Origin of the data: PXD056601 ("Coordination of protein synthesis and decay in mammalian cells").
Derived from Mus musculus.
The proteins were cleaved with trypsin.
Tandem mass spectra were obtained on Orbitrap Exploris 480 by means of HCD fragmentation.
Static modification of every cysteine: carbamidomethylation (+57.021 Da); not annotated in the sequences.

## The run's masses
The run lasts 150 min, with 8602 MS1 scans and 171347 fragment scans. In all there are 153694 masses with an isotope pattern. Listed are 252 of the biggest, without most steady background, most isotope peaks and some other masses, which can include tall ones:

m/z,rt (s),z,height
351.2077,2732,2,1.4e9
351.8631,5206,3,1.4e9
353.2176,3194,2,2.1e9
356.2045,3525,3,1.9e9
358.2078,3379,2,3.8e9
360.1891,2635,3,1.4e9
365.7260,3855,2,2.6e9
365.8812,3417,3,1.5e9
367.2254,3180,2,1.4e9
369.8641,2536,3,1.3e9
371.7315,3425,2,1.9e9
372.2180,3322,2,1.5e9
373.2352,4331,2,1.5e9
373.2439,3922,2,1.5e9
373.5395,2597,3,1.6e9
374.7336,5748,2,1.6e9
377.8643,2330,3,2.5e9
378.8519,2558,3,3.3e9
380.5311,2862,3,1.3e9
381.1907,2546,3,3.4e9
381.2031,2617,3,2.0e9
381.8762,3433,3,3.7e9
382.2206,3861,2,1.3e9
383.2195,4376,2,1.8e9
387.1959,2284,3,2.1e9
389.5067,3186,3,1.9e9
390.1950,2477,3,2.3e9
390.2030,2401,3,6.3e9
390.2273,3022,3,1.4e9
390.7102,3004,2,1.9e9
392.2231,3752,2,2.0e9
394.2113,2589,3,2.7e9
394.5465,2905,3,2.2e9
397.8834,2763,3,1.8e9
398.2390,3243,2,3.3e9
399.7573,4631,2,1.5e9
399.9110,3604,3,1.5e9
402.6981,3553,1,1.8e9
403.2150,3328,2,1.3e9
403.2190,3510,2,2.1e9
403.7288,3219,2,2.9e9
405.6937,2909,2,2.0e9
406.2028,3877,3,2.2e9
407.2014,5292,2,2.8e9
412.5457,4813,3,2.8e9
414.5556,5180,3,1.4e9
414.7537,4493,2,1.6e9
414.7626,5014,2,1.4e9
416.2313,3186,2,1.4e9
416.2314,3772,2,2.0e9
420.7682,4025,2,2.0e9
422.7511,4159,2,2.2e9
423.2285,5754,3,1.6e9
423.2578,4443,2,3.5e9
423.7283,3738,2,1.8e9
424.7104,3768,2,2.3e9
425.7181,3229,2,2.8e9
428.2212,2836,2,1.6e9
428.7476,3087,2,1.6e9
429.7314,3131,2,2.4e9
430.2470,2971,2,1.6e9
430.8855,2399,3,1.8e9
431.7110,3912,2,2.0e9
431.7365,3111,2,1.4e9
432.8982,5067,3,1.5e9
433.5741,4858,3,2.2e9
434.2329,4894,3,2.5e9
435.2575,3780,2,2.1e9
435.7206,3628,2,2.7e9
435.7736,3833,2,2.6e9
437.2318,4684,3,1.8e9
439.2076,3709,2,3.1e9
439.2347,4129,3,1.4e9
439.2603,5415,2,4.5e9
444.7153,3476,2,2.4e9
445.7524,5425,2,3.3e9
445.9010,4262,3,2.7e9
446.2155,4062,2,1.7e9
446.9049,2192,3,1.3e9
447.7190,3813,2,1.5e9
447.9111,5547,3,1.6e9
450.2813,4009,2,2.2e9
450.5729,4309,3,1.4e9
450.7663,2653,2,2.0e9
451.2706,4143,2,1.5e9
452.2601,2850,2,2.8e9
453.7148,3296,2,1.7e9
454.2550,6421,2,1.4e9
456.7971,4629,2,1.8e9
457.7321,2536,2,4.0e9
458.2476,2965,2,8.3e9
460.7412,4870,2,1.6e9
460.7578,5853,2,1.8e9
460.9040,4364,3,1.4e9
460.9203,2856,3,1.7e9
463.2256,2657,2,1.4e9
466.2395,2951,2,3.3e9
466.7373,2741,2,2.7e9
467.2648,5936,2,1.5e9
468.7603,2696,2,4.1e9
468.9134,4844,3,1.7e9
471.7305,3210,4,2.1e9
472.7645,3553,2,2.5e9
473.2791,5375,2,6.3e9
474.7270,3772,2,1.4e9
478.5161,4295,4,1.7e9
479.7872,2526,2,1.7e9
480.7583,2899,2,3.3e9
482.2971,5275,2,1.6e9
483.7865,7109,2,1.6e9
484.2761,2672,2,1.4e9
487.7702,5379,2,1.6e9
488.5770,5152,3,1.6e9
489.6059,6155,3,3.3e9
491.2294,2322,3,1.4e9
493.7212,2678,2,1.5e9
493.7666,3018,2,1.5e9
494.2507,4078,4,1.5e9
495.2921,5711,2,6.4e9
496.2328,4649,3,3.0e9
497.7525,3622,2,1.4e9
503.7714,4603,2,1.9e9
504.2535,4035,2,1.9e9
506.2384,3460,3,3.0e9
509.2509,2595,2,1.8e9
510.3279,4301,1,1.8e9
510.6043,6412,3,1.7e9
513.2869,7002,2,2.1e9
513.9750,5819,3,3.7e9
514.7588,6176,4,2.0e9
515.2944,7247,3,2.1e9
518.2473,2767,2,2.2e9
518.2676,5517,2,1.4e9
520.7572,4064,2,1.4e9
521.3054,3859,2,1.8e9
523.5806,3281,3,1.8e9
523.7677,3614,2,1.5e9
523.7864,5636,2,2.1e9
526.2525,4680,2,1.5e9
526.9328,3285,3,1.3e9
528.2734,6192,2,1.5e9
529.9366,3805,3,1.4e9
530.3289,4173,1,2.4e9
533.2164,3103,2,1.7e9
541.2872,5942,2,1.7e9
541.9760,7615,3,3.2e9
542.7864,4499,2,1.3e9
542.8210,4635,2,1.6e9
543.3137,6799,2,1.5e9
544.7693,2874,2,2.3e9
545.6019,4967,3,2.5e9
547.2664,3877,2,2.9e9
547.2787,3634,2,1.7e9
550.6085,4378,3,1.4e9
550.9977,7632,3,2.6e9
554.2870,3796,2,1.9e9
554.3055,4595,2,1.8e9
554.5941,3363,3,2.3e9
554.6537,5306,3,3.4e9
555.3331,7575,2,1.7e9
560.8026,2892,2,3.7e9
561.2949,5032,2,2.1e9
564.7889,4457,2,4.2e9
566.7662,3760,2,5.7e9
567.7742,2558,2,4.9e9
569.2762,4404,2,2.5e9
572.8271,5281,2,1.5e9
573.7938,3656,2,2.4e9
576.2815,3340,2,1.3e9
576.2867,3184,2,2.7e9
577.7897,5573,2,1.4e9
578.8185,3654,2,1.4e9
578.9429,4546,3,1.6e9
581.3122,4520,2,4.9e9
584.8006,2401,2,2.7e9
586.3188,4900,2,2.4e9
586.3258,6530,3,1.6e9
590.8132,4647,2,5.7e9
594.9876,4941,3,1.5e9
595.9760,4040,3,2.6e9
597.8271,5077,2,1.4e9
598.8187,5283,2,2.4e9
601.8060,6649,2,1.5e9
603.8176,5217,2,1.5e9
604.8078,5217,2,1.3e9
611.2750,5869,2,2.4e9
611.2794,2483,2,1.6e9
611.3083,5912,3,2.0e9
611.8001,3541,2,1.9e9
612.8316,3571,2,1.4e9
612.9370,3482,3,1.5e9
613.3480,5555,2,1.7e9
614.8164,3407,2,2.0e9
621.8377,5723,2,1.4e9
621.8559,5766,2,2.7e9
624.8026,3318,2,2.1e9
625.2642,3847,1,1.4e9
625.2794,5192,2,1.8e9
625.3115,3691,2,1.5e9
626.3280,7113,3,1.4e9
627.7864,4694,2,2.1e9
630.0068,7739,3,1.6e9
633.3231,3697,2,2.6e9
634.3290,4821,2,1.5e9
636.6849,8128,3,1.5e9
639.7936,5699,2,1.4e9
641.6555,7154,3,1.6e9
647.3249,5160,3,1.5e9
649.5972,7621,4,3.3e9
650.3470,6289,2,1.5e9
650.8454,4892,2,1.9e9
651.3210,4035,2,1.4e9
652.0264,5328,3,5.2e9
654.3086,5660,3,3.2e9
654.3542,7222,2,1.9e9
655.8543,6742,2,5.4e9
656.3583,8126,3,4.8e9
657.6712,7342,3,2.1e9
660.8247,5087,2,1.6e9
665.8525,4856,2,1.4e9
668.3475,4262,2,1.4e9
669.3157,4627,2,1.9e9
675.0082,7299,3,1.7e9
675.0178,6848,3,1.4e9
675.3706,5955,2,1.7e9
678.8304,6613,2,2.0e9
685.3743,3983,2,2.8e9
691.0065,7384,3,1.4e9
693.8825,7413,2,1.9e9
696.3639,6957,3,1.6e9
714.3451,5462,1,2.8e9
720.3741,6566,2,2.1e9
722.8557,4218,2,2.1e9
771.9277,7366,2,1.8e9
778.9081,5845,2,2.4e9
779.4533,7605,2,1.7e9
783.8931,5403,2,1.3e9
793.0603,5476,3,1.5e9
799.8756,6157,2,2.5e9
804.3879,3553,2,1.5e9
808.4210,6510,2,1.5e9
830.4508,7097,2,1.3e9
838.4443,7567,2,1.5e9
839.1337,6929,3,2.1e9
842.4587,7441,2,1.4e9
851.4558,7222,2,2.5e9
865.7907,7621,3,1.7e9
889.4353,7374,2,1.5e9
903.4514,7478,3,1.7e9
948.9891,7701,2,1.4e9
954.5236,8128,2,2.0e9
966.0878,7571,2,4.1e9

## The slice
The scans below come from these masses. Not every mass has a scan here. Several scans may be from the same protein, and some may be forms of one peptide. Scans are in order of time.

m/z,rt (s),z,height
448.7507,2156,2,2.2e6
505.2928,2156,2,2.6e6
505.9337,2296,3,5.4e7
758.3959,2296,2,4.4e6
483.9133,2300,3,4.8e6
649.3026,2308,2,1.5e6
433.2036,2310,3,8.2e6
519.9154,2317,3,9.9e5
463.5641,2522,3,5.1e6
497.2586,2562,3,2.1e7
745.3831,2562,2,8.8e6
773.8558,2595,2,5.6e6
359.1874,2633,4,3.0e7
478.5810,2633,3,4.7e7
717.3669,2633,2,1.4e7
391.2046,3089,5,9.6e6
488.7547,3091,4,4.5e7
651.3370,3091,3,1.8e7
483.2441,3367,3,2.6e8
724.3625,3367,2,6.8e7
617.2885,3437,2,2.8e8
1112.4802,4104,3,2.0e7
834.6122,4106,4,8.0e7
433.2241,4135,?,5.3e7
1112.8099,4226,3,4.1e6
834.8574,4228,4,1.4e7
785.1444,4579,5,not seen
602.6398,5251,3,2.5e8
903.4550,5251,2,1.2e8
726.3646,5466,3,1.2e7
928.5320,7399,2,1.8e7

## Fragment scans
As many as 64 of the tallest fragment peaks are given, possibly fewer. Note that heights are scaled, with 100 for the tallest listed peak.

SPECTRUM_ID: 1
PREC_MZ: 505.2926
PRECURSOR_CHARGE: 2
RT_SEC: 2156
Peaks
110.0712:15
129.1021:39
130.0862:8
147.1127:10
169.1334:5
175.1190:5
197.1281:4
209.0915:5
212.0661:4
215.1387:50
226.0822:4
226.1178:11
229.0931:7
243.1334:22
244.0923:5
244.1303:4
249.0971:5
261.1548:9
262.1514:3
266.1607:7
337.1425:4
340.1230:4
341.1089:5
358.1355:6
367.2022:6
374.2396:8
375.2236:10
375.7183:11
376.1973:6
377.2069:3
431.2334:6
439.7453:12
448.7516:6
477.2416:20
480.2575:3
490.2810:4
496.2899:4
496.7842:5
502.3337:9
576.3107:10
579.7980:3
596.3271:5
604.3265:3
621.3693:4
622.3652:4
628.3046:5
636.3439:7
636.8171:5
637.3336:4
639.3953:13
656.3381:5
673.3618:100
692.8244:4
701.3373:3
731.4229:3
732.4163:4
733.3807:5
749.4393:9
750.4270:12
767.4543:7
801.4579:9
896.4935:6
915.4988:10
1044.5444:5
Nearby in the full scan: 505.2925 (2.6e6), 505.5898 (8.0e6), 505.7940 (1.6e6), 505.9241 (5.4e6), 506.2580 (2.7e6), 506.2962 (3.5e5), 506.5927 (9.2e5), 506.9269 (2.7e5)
Best hit: LEQHKLNK
How sure: firm, 99%
Protein: Moesin (Msn, P26041)
Peak assignments: 110.0712 = immonium H, 129.1021 = y1-H2O, 130.0862 = y1-NH3, 147.1127 = y1, 215.1387 = a2, 243.1334 = b2, 244.1303 = y2-NH3, 261.1548 = y2, 266.1607 = internal HK, 374.2396 = y3, 375.2236 = b6(2+), 375.7183 = y6-NH3(2+), 439.7453 = y7-H2O(2+), 448.7516 = y7(2+), 496.2899 = parent-H2O(2+), 496.7842 = parent-NH3(2+), 502.3337 = y4, 622.3652 = y5-NH3, 636.3439 = b5, 639.3953 = y5, 731.4229 = b6-H2O, 749.4393 = b6, 750.4270 = y6-NH3, 767.4543 = y6, 896.4935 = y7

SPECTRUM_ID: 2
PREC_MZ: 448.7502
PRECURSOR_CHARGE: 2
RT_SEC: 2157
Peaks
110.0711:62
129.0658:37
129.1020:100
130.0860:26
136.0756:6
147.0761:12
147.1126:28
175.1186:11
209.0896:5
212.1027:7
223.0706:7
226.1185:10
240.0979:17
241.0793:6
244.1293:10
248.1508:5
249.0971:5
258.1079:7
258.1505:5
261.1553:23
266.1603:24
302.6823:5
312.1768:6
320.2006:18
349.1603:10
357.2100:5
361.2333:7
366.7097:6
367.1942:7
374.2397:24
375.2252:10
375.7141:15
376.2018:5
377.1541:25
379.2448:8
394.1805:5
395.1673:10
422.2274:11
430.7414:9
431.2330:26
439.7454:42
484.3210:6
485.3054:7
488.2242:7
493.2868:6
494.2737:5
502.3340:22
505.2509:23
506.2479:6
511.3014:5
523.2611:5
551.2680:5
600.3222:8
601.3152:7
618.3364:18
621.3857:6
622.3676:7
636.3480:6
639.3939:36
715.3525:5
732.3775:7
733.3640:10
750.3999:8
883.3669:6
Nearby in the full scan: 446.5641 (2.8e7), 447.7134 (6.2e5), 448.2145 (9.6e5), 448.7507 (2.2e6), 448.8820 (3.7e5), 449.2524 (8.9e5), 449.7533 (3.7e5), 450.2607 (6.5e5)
Compared with scan 1, the neutral mass is about 113.08 Da lighter. The two peak together, so the shorter may have broken off the longer in the ion source. Recurring here: that scan's y1, y2, y3, y4 and y5. Shifted by that mass: that scan's b5 to 523.2611 (b4 here), b6 to 636.3480 (b5 here).
Best hit: EQHKLNK
How sure: firm, 99%
Protein: Moesin (Msn, P26041)
Peak assignments: 110.0711 = immonium H, 129.1020 = y1-H2O, 130.0860 = y1-NH3, 147.1126 = y1, 240.0979 = b2-H2O, 241.0793 = b2-NH3, 244.1293 = y2-NH3, 258.1079 = b2, 261.1553 = y2, 266.1603 = internal HK, 320.2006 = y5(2+), 357.2100 = y3-NH3, 374.2397 = y3, 375.7141 = y6-NH3(2+), 377.1541 = b3-H2O, 379.2448 = internal HKL, 395.1673 = b3, 439.7454 = parent-H2O(2+), 484.3210 = y4-H2O, 485.3054 = y4-NH3, 493.2868 = internal HKLN, 502.3340 = y4, 505.2509 = b4-H2O, 523.2611 = b4, 618.3364 = b5-H2O, 622.3676 = y5-NH3, 636.3480 = b5, 639.3939 = y5, 732.3775 = b6-H2O, 733.3640 = b6-NH3

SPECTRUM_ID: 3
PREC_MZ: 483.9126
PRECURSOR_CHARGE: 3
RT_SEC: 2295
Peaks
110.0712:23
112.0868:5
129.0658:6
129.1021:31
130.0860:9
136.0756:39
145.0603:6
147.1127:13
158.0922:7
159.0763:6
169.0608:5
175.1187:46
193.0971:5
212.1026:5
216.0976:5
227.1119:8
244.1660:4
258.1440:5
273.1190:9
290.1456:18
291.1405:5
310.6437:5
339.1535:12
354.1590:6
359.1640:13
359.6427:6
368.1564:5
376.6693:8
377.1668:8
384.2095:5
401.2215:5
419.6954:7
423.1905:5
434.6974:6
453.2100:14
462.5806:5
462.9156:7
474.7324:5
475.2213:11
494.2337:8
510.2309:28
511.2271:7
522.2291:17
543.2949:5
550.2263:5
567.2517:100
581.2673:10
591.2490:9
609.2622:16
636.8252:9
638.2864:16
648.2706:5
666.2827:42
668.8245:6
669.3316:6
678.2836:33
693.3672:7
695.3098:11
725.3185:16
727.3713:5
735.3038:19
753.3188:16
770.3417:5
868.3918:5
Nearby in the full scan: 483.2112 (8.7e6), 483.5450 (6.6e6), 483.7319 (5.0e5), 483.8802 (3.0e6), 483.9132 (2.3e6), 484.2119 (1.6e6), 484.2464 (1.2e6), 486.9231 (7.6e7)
Best hit: IEREKEELM(ox)EK
How sure: good, 90%
Protein: Moesin (Msn, P26041)
Peak assignments: 112.0868 = immonium R-NH3, 129.1021 = y1-H2O, 130.0860 = y1-NH3, 147.1127 = y1, 212.1026 = y3(2+), 258.1440 = y2-H2O, 384.2095 = b6-H2O(2+), 423.1905 = y3, 453.2100 = y7-NH3(2+), 462.5806 = parent-CH4SO(3+), 462.9156 = parent-CH4SO(3+) isotope, 636.8252 = y10-CH4SO(2+), 668.8245 = y10(2+), 669.3316 = y10(2+) isotope
Looks chimeric with: SRDYSGSQGGYDR (3+), giving 175.1187 = y1, 290.1456 = y2, 510.2309 = y4, 522.2291 = b4, 567.2517 = y5, 609.2622 = b5, 666.2827 = b6, 695.3098 = y6, 753.3188 = b7

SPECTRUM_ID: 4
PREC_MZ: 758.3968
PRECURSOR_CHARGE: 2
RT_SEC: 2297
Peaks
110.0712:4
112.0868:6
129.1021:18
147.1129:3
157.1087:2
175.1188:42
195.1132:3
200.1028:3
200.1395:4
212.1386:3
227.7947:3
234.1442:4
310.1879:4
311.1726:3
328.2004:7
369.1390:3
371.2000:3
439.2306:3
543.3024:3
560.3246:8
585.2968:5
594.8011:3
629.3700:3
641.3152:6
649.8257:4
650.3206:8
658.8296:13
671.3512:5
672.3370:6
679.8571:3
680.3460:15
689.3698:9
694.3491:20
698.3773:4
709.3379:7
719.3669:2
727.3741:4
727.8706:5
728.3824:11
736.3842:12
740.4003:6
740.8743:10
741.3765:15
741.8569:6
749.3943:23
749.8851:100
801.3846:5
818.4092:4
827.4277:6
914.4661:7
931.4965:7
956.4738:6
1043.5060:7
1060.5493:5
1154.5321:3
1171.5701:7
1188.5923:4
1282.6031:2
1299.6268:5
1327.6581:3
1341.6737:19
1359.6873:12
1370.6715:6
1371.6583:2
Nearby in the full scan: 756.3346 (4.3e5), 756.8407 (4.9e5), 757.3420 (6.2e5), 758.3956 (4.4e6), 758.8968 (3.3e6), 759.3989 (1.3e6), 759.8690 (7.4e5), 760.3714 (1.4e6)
Best hit: KAQQELEEQTRR
How sure: firm, 99%
Protein: Moesin (Msn, P26041)
Peak assignments: 112.0868 = immonium R-NH3, 157.1087 = y1-H2O, 175.1188 = y1, 200.1028 = internal AQ, 200.1395 = b2, 310.1879 = b3-H2O, 311.1726 = b3-NH3, 328.2004 = b3, 439.2306 = b4-NH3, 543.3024 = y4-NH3, 560.3246 = y4, 585.2968 = b5, 594.8011 = y9(2+), 649.8257 = y10-H2O(2+), 650.3206 = y10-NH3(2+), 658.8296 = y10(2+), 672.3370 = y5-NH3, 689.3698 = y5, 694.3491 = y11(2+), 698.3773 = b6, 749.3943 = parent-H2O(2+), 749.8851 = parent-NH3(2+), 801.3846 = y6-NH3, 818.4092 = y6, 827.4277 = b7, 914.4661 = y7-NH3, 931.4965 = y7, 956.4738 = b8, 1043.5060 = y8-NH3, 1060.5493 = y8, 1171.5701 = y9-NH3, 1188.5923 = y9, 1299.6268 = y10-NH3, 1341.6737 = b11, 1370.6715 = y11-NH3

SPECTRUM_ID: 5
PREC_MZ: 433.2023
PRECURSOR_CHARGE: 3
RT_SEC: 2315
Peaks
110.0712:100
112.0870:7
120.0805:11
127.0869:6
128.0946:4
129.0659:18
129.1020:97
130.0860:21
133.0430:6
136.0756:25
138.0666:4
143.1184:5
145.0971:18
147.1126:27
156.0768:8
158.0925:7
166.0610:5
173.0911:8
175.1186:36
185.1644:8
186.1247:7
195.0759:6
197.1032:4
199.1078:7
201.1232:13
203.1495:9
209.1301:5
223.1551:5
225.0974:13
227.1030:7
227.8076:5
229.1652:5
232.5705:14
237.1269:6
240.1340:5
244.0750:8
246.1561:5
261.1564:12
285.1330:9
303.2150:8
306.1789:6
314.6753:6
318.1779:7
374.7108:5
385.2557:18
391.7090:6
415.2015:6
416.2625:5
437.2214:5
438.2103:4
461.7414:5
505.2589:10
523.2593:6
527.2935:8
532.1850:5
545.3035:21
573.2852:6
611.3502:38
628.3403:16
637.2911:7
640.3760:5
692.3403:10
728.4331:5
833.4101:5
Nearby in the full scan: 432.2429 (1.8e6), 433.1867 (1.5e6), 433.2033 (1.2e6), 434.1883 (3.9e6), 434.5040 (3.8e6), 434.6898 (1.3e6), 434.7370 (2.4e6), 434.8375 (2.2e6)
Best hit: QCSSSHPEPIR
How sure: firm, 99%
Protein: Phosphatidylinositol 4-phosphate 3-kinase C2 domain-containing subunit alpha (Pik3c2a, Q61194)
Peak assignments: 110.0712 = immonium H, 112.0870 = immonium R-NH3, 133.0430 = immonium C(cam), 158.0925 = y1-NH3, 175.1186 = y1, 306.1789 = y5(2+), 374.7108 = y6(2+), 385.2557 = y3, 461.7414 = y8(2+), 505.2589 = y9(2+), 532.1850 = b5-H2O, 611.3502 = y5

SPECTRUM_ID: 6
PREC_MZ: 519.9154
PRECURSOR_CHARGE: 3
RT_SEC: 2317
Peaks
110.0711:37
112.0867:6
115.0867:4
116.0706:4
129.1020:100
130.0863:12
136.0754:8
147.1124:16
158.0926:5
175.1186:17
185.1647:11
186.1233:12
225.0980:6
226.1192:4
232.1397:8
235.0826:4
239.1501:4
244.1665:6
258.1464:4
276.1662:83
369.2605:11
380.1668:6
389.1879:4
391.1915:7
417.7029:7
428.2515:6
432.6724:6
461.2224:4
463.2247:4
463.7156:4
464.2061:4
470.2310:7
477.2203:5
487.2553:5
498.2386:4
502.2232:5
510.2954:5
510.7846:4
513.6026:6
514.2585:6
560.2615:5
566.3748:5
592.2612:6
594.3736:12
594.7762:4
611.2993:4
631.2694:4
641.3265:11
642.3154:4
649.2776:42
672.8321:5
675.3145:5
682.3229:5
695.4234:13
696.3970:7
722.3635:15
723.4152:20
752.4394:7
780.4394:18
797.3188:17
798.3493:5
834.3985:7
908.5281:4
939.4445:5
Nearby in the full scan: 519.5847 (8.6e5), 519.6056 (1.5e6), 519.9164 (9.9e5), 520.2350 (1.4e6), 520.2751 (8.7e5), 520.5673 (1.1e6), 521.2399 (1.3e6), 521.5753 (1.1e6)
Best hit: not identified
Some peaks fit a peptide that may have been co-isolated: IVRPGAEGKEEDTR (3+), giving 175.1186 = y1, 276.1662 = y2, 369.2605 = b3, 391.1915 = y3, 594.3736 = b6, 649.2776 = y5, 723.4152 = b7, 780.4394 = b8, 834.3985 = y7, 908.5281 = b9

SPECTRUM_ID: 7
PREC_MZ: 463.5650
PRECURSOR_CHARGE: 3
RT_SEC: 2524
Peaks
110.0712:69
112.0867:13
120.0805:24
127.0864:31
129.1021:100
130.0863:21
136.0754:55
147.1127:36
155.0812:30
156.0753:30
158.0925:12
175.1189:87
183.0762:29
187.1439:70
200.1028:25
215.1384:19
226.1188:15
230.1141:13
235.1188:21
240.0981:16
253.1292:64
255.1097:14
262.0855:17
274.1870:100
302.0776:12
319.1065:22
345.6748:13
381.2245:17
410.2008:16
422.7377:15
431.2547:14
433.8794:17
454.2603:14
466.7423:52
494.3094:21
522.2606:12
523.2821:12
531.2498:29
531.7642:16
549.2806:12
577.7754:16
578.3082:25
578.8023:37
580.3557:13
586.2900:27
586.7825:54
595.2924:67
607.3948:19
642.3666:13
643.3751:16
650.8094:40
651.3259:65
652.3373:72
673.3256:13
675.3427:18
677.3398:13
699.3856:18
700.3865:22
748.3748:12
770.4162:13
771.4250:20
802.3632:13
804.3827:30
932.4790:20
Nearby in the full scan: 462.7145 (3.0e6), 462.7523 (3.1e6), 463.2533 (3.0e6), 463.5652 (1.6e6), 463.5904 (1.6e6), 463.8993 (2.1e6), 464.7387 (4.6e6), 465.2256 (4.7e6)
Best hit: AQQELEEQ(deam)TRR
How sure: good, 95%
Protein: Moesin (Msn, P26041)
Peak assignments: 112.0867 = immonium R-NH3, 158.0925 = y1-NH3, 175.1189 = y1, 183.0762 = b2-NH3, 200.1028 = b2, 410.2008 = y6(2+), 466.7423 = y7(2+), 522.2606 = y8-H2O(2+), 586.2900 = y9-H2O(2+), 586.7825 = y9-NH3(2+), 595.2924 = y9(2+), 650.8094 = y10-NH3(2+), 673.3256 = y5-NH3, 802.3632 = y6-NH3, 932.4790 = y7

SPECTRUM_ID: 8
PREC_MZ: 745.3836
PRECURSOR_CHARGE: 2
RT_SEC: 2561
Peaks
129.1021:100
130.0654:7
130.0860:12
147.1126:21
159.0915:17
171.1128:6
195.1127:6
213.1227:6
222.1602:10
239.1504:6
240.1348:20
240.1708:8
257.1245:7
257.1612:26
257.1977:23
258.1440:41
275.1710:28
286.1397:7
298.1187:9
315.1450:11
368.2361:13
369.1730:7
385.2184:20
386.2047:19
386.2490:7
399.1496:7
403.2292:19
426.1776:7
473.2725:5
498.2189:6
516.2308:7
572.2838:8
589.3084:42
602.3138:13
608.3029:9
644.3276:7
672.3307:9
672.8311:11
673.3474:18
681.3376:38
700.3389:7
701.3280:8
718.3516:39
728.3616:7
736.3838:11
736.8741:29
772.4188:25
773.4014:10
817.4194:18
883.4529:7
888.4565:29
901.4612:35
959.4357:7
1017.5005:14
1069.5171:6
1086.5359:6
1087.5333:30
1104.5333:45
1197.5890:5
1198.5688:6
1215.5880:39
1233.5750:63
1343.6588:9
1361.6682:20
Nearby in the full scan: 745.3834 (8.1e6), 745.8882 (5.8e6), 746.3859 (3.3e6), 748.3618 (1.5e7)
Best hit: KKESEAVEWQQK
How sure: firm, 99%
Protein: Moesin (Msn, P26041)
Peak assignments: 129.1021 = y1-H2O, 130.0860 = y1-NH3, 147.1126 = y1, 159.0915 = immonium W, 171.1128 = internal AV, 240.1708 = b2-NH3, 257.1245 = internal QQ, 257.1612 = y2-H2O, 257.1977 = b2, 258.1440 = y2-NH3, 275.1710 = y2, 315.1450 = internal WQ, 385.2184 = y3-H2O, 386.2047 = y3-NH3, 403.2292 = y3, 473.2725 = b4, 572.2838 = y4-NH3, 589.3084 = y4, 602.3138 = b5, 608.3029 = b10(2+), 672.3307 = b11(2+), 672.8311 = y11-NH3(2+), 673.3474 = b6, 681.3376 = y11(2+), 700.3389 = y5-H2O, 701.3280 = y5-NH3, 718.3516 = y5, 736.3838 = parent-H2O(2+), 736.8741 = parent-NH3(2+), 772.4188 = b7, 817.4194 = y6, 883.4529 = b8-H2O, 888.4565 = y7, 901.4612 = b8, 1017.5005 = y8, 1087.5333 = b9, 1104.5333 = y9, 1197.5890 = b10-H2O, 1198.5688 = b10-NH3, 1215.5880 = b10, 1233.5750 = y10, 1343.6588 = b11, 1361.6682 = y11

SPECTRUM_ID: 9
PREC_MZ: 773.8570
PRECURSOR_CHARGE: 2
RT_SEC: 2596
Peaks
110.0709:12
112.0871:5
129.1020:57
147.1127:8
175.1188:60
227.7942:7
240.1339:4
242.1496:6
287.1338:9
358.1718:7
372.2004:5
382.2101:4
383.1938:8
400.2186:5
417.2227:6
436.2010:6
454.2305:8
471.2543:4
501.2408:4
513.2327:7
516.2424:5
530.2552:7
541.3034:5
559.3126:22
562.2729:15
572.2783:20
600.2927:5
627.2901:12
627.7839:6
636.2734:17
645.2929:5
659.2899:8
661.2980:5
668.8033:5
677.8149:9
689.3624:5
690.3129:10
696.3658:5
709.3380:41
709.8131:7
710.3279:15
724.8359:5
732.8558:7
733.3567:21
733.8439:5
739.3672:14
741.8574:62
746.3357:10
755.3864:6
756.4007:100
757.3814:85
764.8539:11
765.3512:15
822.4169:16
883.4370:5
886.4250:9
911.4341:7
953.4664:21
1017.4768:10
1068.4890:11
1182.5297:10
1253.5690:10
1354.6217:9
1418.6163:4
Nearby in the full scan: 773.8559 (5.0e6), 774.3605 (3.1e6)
Best hit: KTANDMIHAENM(ox)R
How sure: firm, 99%
Protein: Moesin (Msn, P26041)
Peak assignments: 110.0709 = immonium H, 112.0871 = immonium R-NH3, 175.1188 = y1, 287.1338 = internal TAN, 372.2004 = y3-CH4SO, 436.2010 = y3, 501.2408 = y4-CH4SO, 513.2327 = b5-NH3, 530.2552 = b5, 572.2783 = y5-CH4SO, 627.2901 = y11-CH4SO(2+), 636.2734 = y5, 659.2899 = y11(2+), 661.2980 = b6, 677.8149 = y12-CH4SO(2+), 709.3380 = y6-CH4SO, 709.8131 = y12(2+), 741.8574 = parent-CH4SO(2+), 764.8539 = parent-H2O(2+), 765.3512 = parent-NH3(2+), 822.4169 = y7-CH4SO, 886.4250 = y7, 911.4341 = b8, 953.4664 = y8-CH4SO, 1017.4768 = y8, 1068.4890 = y9-CH4SO, 1182.5297 = y10-CH4SO, 1253.5690 = y11-CH4SO, 1354.6217 = y12-CH4SO, 1418.6163 = y12

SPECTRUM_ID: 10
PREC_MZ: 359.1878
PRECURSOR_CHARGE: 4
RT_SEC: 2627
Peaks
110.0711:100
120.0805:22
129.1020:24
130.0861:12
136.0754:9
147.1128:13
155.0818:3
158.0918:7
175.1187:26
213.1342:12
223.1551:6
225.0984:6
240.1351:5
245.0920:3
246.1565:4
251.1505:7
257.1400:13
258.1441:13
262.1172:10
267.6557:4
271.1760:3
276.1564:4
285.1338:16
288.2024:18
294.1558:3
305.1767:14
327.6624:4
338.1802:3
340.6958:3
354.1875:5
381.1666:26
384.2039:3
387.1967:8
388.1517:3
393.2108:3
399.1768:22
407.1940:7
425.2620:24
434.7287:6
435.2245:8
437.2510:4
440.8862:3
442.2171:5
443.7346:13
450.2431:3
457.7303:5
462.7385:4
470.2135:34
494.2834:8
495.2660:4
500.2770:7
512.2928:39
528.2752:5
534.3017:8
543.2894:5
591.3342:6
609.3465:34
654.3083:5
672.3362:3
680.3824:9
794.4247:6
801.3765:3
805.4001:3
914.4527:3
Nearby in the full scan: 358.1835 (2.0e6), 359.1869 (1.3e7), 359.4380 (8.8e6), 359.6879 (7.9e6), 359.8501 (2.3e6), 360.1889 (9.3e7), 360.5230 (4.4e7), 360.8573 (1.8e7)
Best hit: IEREKEELMEK
How sure: good, 90%
Protein: Moesin (Msn, P26041)
Peak assignments: 129.1020 = y1-H2O, 130.0861 = y1-NH3, 147.1128 = y1, 258.1441 = y2-H2O, 276.1564 = y2, 381.1666 = y6-NH3(2+), 384.2039 = b6-H2O(2+), 393.2108 = b6(2+), 407.1940 = y3, 440.8862 = y10(3+), 457.7303 = b7(2+), 528.2752 = b4, 914.4527 = b7

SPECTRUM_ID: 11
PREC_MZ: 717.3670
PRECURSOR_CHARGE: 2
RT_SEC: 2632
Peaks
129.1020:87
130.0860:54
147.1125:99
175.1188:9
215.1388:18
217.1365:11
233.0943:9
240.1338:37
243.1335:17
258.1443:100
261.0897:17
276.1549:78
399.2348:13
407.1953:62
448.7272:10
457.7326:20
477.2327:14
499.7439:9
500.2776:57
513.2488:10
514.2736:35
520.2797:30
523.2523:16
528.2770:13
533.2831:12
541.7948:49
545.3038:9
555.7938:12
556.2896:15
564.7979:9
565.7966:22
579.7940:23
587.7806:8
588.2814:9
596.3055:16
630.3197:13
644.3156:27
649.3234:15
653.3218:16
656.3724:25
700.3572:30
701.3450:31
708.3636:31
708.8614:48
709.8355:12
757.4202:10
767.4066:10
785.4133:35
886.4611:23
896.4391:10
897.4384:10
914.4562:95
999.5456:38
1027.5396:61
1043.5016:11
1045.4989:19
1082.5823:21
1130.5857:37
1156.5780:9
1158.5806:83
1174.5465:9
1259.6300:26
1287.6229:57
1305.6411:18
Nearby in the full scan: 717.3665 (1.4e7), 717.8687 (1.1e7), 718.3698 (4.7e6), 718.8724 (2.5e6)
The same neutral mass as scan 10, at another charge and at about the same time. The peaks in common include scan 10's b4, b7, b7(2+), y1, y2 and y3.
Best hit: IEREKEELMEK
How sure: firm, 99%
Protein: Moesin (Msn, P26041)
Peak assignments: 129.1020 = y1-H2O, 130.0860 = y1-NH3, 147.1125 = y1, 215.1388 = a2, 233.0943 = internal ME-CO, 243.1335 = b2, 258.1443 = y2-H2O, 261.0897 = internal ME, 276.1549 = y2, 399.2348 = b3, 407.1953 = y3, 448.7272 = b7-H2O(2+), 457.7326 = b7(2+), 514.2736 = b8(2+), 520.2797 = y4, 528.2770 = b4, 579.7940 = b9(2+), 596.3055 = y9(2+), 644.3156 = b10(2+), 649.3234 = y5, 656.3724 = b5, 708.3636 = parent-H2O(2+), 708.8614 = parent-NH3(2+), 757.4202 = a6, 767.4066 = b6-H2O, 785.4133 = b6, 886.4611 = a7, 896.4391 = b7-H2O, 897.4384 = b7-NH3, 914.4562 = b7, 999.5456 = a8, 1027.5396 = b8, 1130.5857 = a9, 1158.5806 = b9, 1259.6300 = a10, 1287.6229 = b10

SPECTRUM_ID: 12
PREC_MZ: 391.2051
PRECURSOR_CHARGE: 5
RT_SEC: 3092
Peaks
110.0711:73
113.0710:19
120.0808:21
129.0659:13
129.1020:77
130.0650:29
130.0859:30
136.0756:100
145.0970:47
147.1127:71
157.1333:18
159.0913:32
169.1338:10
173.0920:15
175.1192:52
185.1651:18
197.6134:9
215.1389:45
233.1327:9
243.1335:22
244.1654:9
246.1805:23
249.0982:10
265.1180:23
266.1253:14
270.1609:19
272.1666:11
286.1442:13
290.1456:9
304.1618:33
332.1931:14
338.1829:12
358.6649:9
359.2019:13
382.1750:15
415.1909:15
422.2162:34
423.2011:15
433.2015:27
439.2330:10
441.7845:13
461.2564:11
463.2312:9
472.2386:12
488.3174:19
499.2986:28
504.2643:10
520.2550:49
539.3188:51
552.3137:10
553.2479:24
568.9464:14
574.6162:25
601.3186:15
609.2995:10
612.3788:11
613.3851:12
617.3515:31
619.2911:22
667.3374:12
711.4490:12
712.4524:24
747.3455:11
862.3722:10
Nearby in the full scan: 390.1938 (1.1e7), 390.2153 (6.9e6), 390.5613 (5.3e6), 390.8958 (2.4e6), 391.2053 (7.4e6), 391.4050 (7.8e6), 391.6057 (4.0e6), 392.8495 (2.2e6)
Best hit: VLEQHKLNKDQWEER
How sure: firm, 99%
Protein: Moesin (Msn, P26041)
Peak assignments: 110.0711 = immonium H, 159.0913 = immonium W, 175.1192 = y1, 185.1651 = a2, 304.1618 = y2, 359.2019 = b6-H2O(2+), 415.1909 = y3-H2O, 433.2015 = y3, 609.2995 = y9(2+), 619.2911 = y4, 747.3455 = y5, 862.3722 = y6

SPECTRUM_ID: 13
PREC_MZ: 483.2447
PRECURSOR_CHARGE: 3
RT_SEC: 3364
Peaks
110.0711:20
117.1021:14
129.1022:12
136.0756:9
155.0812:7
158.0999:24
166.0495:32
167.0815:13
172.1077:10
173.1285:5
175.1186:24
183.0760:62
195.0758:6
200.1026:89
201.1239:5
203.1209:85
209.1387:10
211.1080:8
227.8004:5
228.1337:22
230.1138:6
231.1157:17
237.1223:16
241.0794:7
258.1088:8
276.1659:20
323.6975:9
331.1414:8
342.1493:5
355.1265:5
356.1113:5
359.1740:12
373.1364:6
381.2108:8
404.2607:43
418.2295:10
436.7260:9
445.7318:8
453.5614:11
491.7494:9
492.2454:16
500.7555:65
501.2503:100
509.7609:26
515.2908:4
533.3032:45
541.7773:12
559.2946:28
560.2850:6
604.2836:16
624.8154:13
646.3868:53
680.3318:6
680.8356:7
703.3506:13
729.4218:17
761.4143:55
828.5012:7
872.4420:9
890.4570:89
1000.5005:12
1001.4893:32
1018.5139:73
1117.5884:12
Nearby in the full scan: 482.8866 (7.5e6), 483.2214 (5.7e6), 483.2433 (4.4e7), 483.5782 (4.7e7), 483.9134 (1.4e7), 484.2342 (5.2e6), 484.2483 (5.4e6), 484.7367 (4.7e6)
Best hit: AQMVQEDLEKTR
How sure: firm, 99%
Protein: Moesin (Msn, P26041)
Peak assignments: 172.1077 = a2, 175.1186 = y1, 183.0760 = b2-NH3, 200.1026 = b2, 203.1209 = internal MV-CO, 228.1337 = internal VQ, 230.1138 = internal QE-CO, 231.1157 = internal MV, 258.1088 = internal QE, 276.1659 = y2, 323.6975 = y5(2+), 331.1414 = b3, 355.1265 = internal QED-H2O, 359.1740 = internal QMV, 373.1364 = internal QED, 381.2108 = y6(2+), 404.2607 = y3, 436.7260 = y7-H2O(2+), 445.7318 = y7(2+), 500.7555 = y8-H2O(2+), 501.2503 = y8-NH3(2+), 509.7609 = y8(2+), 515.2908 = y4-H2O, 533.3032 = y4, 559.2946 = y9(2+), 624.8154 = y10(2+), 646.3868 = y5, 680.3318 = y11-NH3(2+), 680.8356 = y11-NH3(2+) isotope, 761.4143 = y6, 872.4420 = y7-H2O, 890.4570 = y7, 1000.5005 = y8-H2O, 1001.4893 = y8-NH3, 1018.5139 = y8, 1117.5884 = y9

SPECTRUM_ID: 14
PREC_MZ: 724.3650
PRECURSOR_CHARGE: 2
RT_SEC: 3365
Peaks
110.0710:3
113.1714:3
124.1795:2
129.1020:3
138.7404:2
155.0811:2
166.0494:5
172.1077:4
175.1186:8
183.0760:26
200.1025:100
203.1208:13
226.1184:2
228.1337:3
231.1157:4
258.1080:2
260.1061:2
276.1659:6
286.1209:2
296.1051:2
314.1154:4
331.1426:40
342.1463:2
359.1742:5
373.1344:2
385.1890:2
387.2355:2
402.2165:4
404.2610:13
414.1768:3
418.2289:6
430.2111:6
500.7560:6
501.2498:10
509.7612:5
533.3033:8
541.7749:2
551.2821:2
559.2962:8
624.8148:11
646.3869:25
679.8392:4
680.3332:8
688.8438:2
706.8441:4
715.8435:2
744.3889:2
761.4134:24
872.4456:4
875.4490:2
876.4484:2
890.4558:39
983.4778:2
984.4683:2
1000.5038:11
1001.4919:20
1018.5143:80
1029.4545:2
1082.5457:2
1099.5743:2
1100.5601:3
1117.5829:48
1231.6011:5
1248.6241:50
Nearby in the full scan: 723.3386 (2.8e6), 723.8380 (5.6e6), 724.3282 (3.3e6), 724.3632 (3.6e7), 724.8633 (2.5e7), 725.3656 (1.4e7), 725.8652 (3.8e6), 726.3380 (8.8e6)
Same neutral mass as scan 13, at another charge and at about the same time. Recurring here: scan 13's y5, y6, y7, y8, y8(2+), y9, y9(2+) and y10(2+).
Best hit: AQMVQEDLEKTR
How sure: firm, 99%
Protein: Moesin (Msn, P26041)
Peak assignments: 172.1077 = a2, 175.1186 = y1, 183.0760 = b2-NH3, 200.1025 = b2, 203.1208 = internal MV-CO, 228.1337 = internal VQ, 231.1157 = internal MV, 258.1080 = internal QE, 260.1061 = internal QM, 276.1659 = y2, 314.1154 = b3-NH3, 331.1426 = b3, 359.1742 = internal QMV, 373.1344 = internal QED, 387.2355 = y3-NH3, 402.2165 = a4, 404.2610 = y3, 430.2111 = b4, 500.7560 = y8-H2O(2+), 501.2498 = y8-NH3(2+), 509.7612 = y8(2+), 533.3033 = y4, 559.2962 = y9(2+), 624.8148 = y10(2+), 646.3869 = y5, 679.8392 = y11-H2O(2+), 680.3332 = y11-NH3(2+), 688.8438 = y11(2+), 715.8435 = parent-NH3(2+), 744.3889 = y6-NH3, 761.4134 = y6, 872.4456 = y7-H2O, 890.4558 = y7, 1000.5038 = y8-H2O, 1001.4919 = y8-NH3, 1018.5143 = y8, 1099.5743 = y9-H2O, 1100.5601 = y9-NH3, 1117.5829 = y9, 1231.6011 = y10-NH3, 1248.6241 = y10

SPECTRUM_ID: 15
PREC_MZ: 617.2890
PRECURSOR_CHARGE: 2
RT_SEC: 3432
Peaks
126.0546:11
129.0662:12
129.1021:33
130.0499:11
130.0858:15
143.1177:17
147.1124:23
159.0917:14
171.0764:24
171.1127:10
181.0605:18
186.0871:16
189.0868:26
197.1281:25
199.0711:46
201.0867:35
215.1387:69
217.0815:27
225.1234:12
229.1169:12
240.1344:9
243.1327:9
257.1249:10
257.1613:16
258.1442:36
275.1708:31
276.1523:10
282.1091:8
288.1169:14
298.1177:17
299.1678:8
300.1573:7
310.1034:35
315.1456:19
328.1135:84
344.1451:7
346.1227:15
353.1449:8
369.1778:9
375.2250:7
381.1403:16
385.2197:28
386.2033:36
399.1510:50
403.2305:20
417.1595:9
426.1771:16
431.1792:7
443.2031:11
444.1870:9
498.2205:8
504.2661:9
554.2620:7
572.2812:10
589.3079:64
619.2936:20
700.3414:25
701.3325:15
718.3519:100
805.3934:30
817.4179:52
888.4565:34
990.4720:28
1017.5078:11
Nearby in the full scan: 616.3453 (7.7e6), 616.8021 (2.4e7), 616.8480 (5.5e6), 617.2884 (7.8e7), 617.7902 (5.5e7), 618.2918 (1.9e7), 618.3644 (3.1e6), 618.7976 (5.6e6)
Against scan 8, this peptide measures about 256.19 Da lighter. Shared peaks include that scan's y1, y2, y3, y4, y5, y6 and y7. Moved by the same mass: scan 8's b4 to 217.0815 (b2 here), b5 to 346.1227 (b3 here), b6 to 417.1595 (b4 here).
Best hit: ESEAVEWQQK
How sure: firm, 99%
Protein: Moesin (Msn, P26041)
Peak assignments: 129.1021 = y1-H2O, 130.0858 = y1-NH3, 143.1177 = internal AV-CO, 147.1124 = y1, 159.0917 = immonium W, 171.1127 = internal AV, 189.0868 = a2, 199.0711 = b2-H2O, 201.0867 = internal EA, 217.0815 = b2, 229.1169 = internal VE, 257.1249 = internal QQ, 257.1613 = y2-H2O, 258.1442 = y2-NH3, 275.1708 = y2, 288.1169 = internal SEA, 300.1573 = internal EAV, 315.1456 = internal WQ, 328.1135 = b3-H2O, 346.1227 = b3, 385.2197 = y3-H2O, 386.2033 = y3-NH3, 399.1510 = b4-H2O, 403.2305 = y3, 417.1595 = b4, 426.1771 = internal EWQ-H2O, 443.2031 = internal WQQ, 444.1870 = internal EWQ, 498.2205 = b5-H2O, 572.2812 = y4-NH3, 589.3079 = y4, 700.3414 = y5-H2O, 718.3519 = y5, 817.4179 = y6, 888.4565 = y7

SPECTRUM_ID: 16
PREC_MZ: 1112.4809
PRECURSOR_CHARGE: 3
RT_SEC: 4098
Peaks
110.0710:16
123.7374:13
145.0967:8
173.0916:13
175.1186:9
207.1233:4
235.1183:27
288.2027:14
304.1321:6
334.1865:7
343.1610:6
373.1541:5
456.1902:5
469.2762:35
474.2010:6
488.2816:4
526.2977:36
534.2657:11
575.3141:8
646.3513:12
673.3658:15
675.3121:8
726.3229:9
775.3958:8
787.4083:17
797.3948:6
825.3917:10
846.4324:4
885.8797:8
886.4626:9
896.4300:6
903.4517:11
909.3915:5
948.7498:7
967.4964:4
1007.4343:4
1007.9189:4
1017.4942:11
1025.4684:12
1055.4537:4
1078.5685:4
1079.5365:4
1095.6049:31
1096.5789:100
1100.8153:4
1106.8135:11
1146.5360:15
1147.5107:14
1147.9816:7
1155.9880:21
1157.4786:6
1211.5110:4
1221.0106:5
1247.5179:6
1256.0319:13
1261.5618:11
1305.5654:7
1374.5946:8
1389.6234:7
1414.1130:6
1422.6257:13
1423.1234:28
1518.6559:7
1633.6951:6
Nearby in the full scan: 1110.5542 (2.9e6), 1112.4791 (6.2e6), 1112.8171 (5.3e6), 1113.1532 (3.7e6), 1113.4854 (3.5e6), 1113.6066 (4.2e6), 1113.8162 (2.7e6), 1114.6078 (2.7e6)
Best hit: TAMSTPHVAEPAENEHDEQDENGAEASAELR
How sure: firm, 99%
Protein: Moesin (Msn, P26041)
Peak assignments: 110.0710 = immonium H, 145.0967 = a2, 173.0916 = b2, 175.1186 = y1, 207.1233 = internal PH-CO, 235.1183 = internal PH, 288.2027 = y2, 304.1321 = b3, 334.1865 = internal PHV, 373.1541 = b4-H2O, 474.2010 = b5-H2O, 488.2816 = y4, 534.2657 = internal PHVAE, 575.3141 = y5, 646.3513 = y6, 726.3229 = b7, 775.3958 = y7, 797.3948 = a8, 825.3917 = b8, 846.4324 = y8, 885.8797 = y16(2+), 896.4300 = b9, 903.4517 = y9, 909.3915 = b17(2+), 1017.4942 = y10, 1025.4684 = b10, 1106.8135 = parent-NH3(3+), 1146.5360 = y11, 1155.9880 = y21(2+), 1211.5110 = y22-H2O(2+), 1247.5179 = y23-NH3(2+), 1256.0319 = y23(2+), 1261.5618 = y12, 1305.5654 = y24(2+), 1389.6234 = y13, 1414.1130 = y26-NH3(2+), 1422.6257 = y26(2+), 1423.1234 = y26(2+) isotope, 1518.6559 = y14, 1633.6951 = y15

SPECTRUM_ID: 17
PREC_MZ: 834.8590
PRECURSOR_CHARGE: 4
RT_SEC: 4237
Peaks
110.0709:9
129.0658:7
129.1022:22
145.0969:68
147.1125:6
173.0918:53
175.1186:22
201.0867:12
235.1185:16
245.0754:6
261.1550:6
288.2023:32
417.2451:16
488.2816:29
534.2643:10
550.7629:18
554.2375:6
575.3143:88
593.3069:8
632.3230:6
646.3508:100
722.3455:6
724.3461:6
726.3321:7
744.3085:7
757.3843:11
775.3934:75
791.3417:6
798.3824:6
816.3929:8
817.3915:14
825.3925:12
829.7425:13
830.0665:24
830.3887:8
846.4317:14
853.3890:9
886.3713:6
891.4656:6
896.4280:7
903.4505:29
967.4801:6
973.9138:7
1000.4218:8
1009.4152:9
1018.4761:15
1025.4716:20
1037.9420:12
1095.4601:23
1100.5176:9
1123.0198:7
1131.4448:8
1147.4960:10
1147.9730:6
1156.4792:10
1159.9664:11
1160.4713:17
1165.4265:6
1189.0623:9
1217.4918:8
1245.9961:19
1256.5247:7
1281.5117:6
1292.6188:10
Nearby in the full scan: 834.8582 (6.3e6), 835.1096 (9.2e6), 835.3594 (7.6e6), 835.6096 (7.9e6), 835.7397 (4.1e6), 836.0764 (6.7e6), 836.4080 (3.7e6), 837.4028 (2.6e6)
Against scan 16, the neutral mass is about 0.99 Da heavier. The peaks in common include that scan's y1, y2, y4, y5, y6, y7, y8 and y9. Shifted by that mass, divided by the ion's charge: that scan's y10 to 1018.4761, y16(2+) to 886.3713, y21(2+) to 1156.4792, y23(2+) to 1256.5247.
Best hit: TAMSTPHVAEPAENEHDEQDEN(deam)GAEASAELR
How sure: firm, 98%
Protein: Moesin (Msn, P26041)
Peak assignments: 110.0709 = immonium H, 129.0658 = internal GA, 145.0969 = a2, 173.0918 = b2, 175.1186 = y1, 201.0867 = internal AE, 235.1185 = internal PH, 245.0754 = internal DE, 288.2023 = y2, 417.2451 = y3, 488.2816 = y4, 534.2643 = internal PHVAE, 575.3143 = y5, 646.3508 = y6, 757.3843 = y7-H2O, 775.3934 = y7, 825.3925 = b8, 846.4317 = y8, 886.3713 = y16(2+), 896.4280 = b9, 903.4505 = y9, 973.9138 = b18(2+), 1018.4761 = y10, 1025.4716 = b10, 1037.9420 = b19(2+), 1095.4601 = b20(2+), 1147.9730 = y21-NH3(2+), 1156.4792 = y21(2+), 1159.9664 = b21(2+), 1160.4713 = b21(2+) isotope, 1217.4918 = b22(2+), 1245.9961 = b23(2+), 1256.5247 = y23(2+), 1281.5117 = b24(2+)

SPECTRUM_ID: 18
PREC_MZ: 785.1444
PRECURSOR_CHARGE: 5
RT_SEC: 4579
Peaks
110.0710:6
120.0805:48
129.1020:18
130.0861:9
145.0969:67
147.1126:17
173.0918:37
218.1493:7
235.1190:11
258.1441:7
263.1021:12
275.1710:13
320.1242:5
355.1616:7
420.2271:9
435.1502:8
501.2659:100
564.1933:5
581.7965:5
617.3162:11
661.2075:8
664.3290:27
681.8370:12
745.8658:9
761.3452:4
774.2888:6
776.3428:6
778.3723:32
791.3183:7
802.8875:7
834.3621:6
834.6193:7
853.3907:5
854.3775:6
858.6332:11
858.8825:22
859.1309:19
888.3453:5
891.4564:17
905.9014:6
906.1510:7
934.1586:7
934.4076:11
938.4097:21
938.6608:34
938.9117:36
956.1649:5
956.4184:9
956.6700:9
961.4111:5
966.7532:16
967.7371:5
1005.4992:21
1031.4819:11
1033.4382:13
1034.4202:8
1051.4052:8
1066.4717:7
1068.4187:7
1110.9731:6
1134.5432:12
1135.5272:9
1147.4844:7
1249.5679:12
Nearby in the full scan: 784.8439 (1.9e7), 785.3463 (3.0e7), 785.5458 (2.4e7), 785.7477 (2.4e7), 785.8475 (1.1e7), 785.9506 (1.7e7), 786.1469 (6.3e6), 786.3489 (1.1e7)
Best hit: none found

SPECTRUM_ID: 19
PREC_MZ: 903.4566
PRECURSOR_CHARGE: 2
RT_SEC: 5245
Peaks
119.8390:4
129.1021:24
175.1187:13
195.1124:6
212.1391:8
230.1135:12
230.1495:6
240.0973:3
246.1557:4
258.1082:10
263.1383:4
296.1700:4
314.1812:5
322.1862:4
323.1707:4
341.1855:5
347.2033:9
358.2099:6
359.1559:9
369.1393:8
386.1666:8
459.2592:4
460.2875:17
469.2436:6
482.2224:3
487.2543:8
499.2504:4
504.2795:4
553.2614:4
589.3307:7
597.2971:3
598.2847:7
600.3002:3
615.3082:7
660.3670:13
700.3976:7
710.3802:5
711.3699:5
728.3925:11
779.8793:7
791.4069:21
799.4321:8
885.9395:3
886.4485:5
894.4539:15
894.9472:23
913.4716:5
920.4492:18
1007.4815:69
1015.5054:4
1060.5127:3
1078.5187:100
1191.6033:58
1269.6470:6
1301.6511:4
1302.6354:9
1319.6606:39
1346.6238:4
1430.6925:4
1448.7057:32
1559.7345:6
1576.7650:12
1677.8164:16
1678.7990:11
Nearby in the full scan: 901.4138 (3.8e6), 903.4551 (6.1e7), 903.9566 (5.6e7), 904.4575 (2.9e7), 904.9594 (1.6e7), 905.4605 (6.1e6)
Best hit: KTQEQLASEMAELTAR
How sure: firm, 99%
Protein: Moesin (Msn, P26041)
Peak assignments: 175.1187 = y1, 212.1391 = b2-H2O, 230.1135 = internal TQ, 230.1495 = b2, 240.0973 = internal QE-H2O, 246.1557 = y2, 258.1082 = internal QE, 341.1855 = b3-NH3, 347.2033 = y3, 358.2099 = b3, 359.1559 = internal TQE, 386.1666 = internal QEQ, 459.2592 = a4, 460.2875 = y4, 469.2436 = b4-H2O, 487.2543 = b4, 499.2504 = b9-H2O(2+), 589.3307 = y5, 597.2971 = b5-H2O, 598.2847 = b5-NH3, 615.3082 = b5, 660.3670 = y6, 700.3976 = a6, 710.3802 = b6-H2O, 711.3699 = b6-NH3, 728.3925 = b6, 779.8793 = y14-H2O(2+), 791.4069 = y7, 799.4321 = b7, 894.4539 = parent-H2O(2+), 894.9472 = parent-NH3(2+), 920.4492 = y8, 1007.4815 = y9, 1015.5054 = b9, 1060.5127 = y10-H2O, 1078.5187 = y10, 1191.6033 = y11, 1301.6511 = y12-H2O, 1302.6354 = y12-NH3, 1319.6606 = y12, 1346.6238 = b12, 1430.6925 = y13-H2O, 1448.7057 = y13, 1559.7345 = y14-NH3, 1576.7650 = y14, 1677.8164 = y15

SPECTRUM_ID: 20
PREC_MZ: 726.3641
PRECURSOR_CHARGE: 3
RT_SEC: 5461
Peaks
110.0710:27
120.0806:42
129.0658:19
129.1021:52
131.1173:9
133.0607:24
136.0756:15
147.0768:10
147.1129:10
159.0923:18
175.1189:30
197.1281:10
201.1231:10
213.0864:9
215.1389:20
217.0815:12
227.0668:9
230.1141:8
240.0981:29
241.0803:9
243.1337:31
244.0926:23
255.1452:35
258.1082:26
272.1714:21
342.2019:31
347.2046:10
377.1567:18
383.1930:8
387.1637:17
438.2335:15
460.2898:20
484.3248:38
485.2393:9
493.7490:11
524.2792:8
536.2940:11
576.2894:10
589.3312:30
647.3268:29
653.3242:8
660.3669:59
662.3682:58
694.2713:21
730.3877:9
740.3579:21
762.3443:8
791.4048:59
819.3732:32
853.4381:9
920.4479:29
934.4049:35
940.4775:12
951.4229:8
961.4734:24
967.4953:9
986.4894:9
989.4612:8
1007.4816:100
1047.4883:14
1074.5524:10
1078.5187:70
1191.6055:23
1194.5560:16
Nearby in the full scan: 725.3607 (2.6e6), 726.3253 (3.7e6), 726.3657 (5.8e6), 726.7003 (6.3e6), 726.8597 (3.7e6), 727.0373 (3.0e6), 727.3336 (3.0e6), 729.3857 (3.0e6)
Compared with scan 19, this peptide measures about 371.17 Da heavier. Recurring here: scan 19's y4, y5, y6, y7, y8, y9, y10 and y11. Shifted by that mass: scan 19's b5 to 986.4894 (b8 here).
Best hit: DQKKTQEQLASEMAELTAR
How sure: firm, 99%
Protein: Moesin (Msn, P26041)
Peak assignments: 175.1189 = y1, 227.0668 = b2-NH3, 244.0926 = b2, 347.2046 = y3, 460.2898 = y4, 485.2393 = b8-NH3(2+), 493.7490 = b8(2+), 589.3312 = y5, 660.3669 = y6, 791.4048 = y7, 920.4479 = y8, 967.4953 = y17(2+), 986.4894 = b8, 989.4612 = y9-H2O, 1007.4816 = y9, 1078.5187 = y10, 1191.6055 = y11
Looks chimeric with: EQFLDGDAWTNR (2+), giving 258.1082 = b2, 576.2894 = y4, 647.3268 = y5, 819.3732 = y7, 934.4049 = y8, 1047.4883 = y9, 1194.5560 = y10

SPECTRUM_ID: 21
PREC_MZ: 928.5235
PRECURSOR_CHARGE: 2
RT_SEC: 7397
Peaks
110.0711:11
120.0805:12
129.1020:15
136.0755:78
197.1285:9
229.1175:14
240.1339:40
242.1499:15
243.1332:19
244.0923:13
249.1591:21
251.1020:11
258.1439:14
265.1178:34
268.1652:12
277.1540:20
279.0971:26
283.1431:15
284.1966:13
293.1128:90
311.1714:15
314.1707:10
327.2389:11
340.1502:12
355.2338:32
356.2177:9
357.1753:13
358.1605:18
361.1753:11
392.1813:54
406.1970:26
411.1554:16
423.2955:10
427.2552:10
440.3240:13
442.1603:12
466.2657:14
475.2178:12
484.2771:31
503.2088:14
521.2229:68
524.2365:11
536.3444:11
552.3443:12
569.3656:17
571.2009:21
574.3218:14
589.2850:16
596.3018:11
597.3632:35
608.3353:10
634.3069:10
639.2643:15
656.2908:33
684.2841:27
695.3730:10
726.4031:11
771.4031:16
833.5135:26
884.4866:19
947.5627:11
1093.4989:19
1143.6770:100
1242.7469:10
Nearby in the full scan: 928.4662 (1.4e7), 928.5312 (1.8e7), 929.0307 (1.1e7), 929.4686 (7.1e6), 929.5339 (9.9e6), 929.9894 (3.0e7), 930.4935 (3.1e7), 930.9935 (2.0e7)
Best hit: GTVLDQVPVNPSLYLIK
How sure: good, 90%
Protein: Spindlin-1 (Spin1, Q61142)
Peak assignments: 129.1020 = y1-H2O, 136.0755 = immonium Y, 240.1339 = b3-H2O, 258.1439 = b3, 311.1714 = internal PVN, 357.1753 = internal LDQ, 536.3444 = y4, 574.3218 = internal PSLYL, 596.3018 = b6-H2O, 695.3730 = b7-H2O, 833.5135 = y7, 947.5627 = y8, 1143.6770 = y10, 1242.7469 = y11

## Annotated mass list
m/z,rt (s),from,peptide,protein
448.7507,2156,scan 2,EQHKLNK,Msn
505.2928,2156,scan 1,LEQHKLNK,Msn
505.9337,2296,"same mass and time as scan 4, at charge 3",KAQQELEEQTRR,Msn
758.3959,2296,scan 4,KAQQELEEQTRR,Msn
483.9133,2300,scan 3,IEREKEELM(ox)EK,Msn
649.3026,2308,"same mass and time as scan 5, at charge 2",QCSSSHPEPIR,Pik3c2a
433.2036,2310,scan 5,QCSSSHPEPIR,Pik3c2a
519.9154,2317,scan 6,not assigned,-
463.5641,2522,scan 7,AQQELEEQ(deam)TRR,Msn
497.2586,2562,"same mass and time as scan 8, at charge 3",KKESEAVEWQQK,Msn
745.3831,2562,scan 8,KKESEAVEWQQK,Msn
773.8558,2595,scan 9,KTANDMIHAENM(ox)R,Msn
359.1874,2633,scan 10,IEREKEELMEK,Msn
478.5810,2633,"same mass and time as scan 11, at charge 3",IEREKEELMEK,Msn
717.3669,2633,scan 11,IEREKEELMEK,Msn
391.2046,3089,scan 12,VLEQHKLNKDQWEER,Msn
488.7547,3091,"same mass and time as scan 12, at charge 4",VLEQHKLNKDQWEER,Msn
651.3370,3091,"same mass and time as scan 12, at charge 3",VLEQHKLNKDQWEER,Msn
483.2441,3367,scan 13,AQMVQEDLEKTR,Msn
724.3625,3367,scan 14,AQMVQEDLEKTR,Msn
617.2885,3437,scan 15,ESEAVEWQQK,Msn
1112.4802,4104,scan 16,TAMSTPHVAEPAENEHDEQDENGAEASAELR,Msn
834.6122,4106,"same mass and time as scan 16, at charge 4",TAMSTPHVAEPAENEHDEQDENGAEASAELR,Msn
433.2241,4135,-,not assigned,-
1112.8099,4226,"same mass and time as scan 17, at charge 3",TAMSTPHVAEPAENEHDEQDEN(deam)GAEASAELR,Msn
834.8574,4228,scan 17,TAMSTPHVAEPAENEHDEQDEN(deam)GAEASAELR,Msn
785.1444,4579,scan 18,not assigned,-
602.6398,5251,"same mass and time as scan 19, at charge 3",KTQEQLASEMAELTAR,Msn
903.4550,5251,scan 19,KTQEQLASEMAELTAR,Msn
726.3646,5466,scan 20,DQKKTQEQLASEMAELTAR,Msn
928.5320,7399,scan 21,GTVLDQVPVNPSLYLIK,Spin1

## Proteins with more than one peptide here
- Scans 1, 2, 3, 4, 7, 8, 9, 10, 11, 12, 13, 14, 15, 16, 17, 19 and 20: 13 peptides of Moesin (Msn, P26041). These scans cover residues 157-171, 340-350, 360-371, 409-427, 437-460, 465-495 and 538-550 of its 577 residues.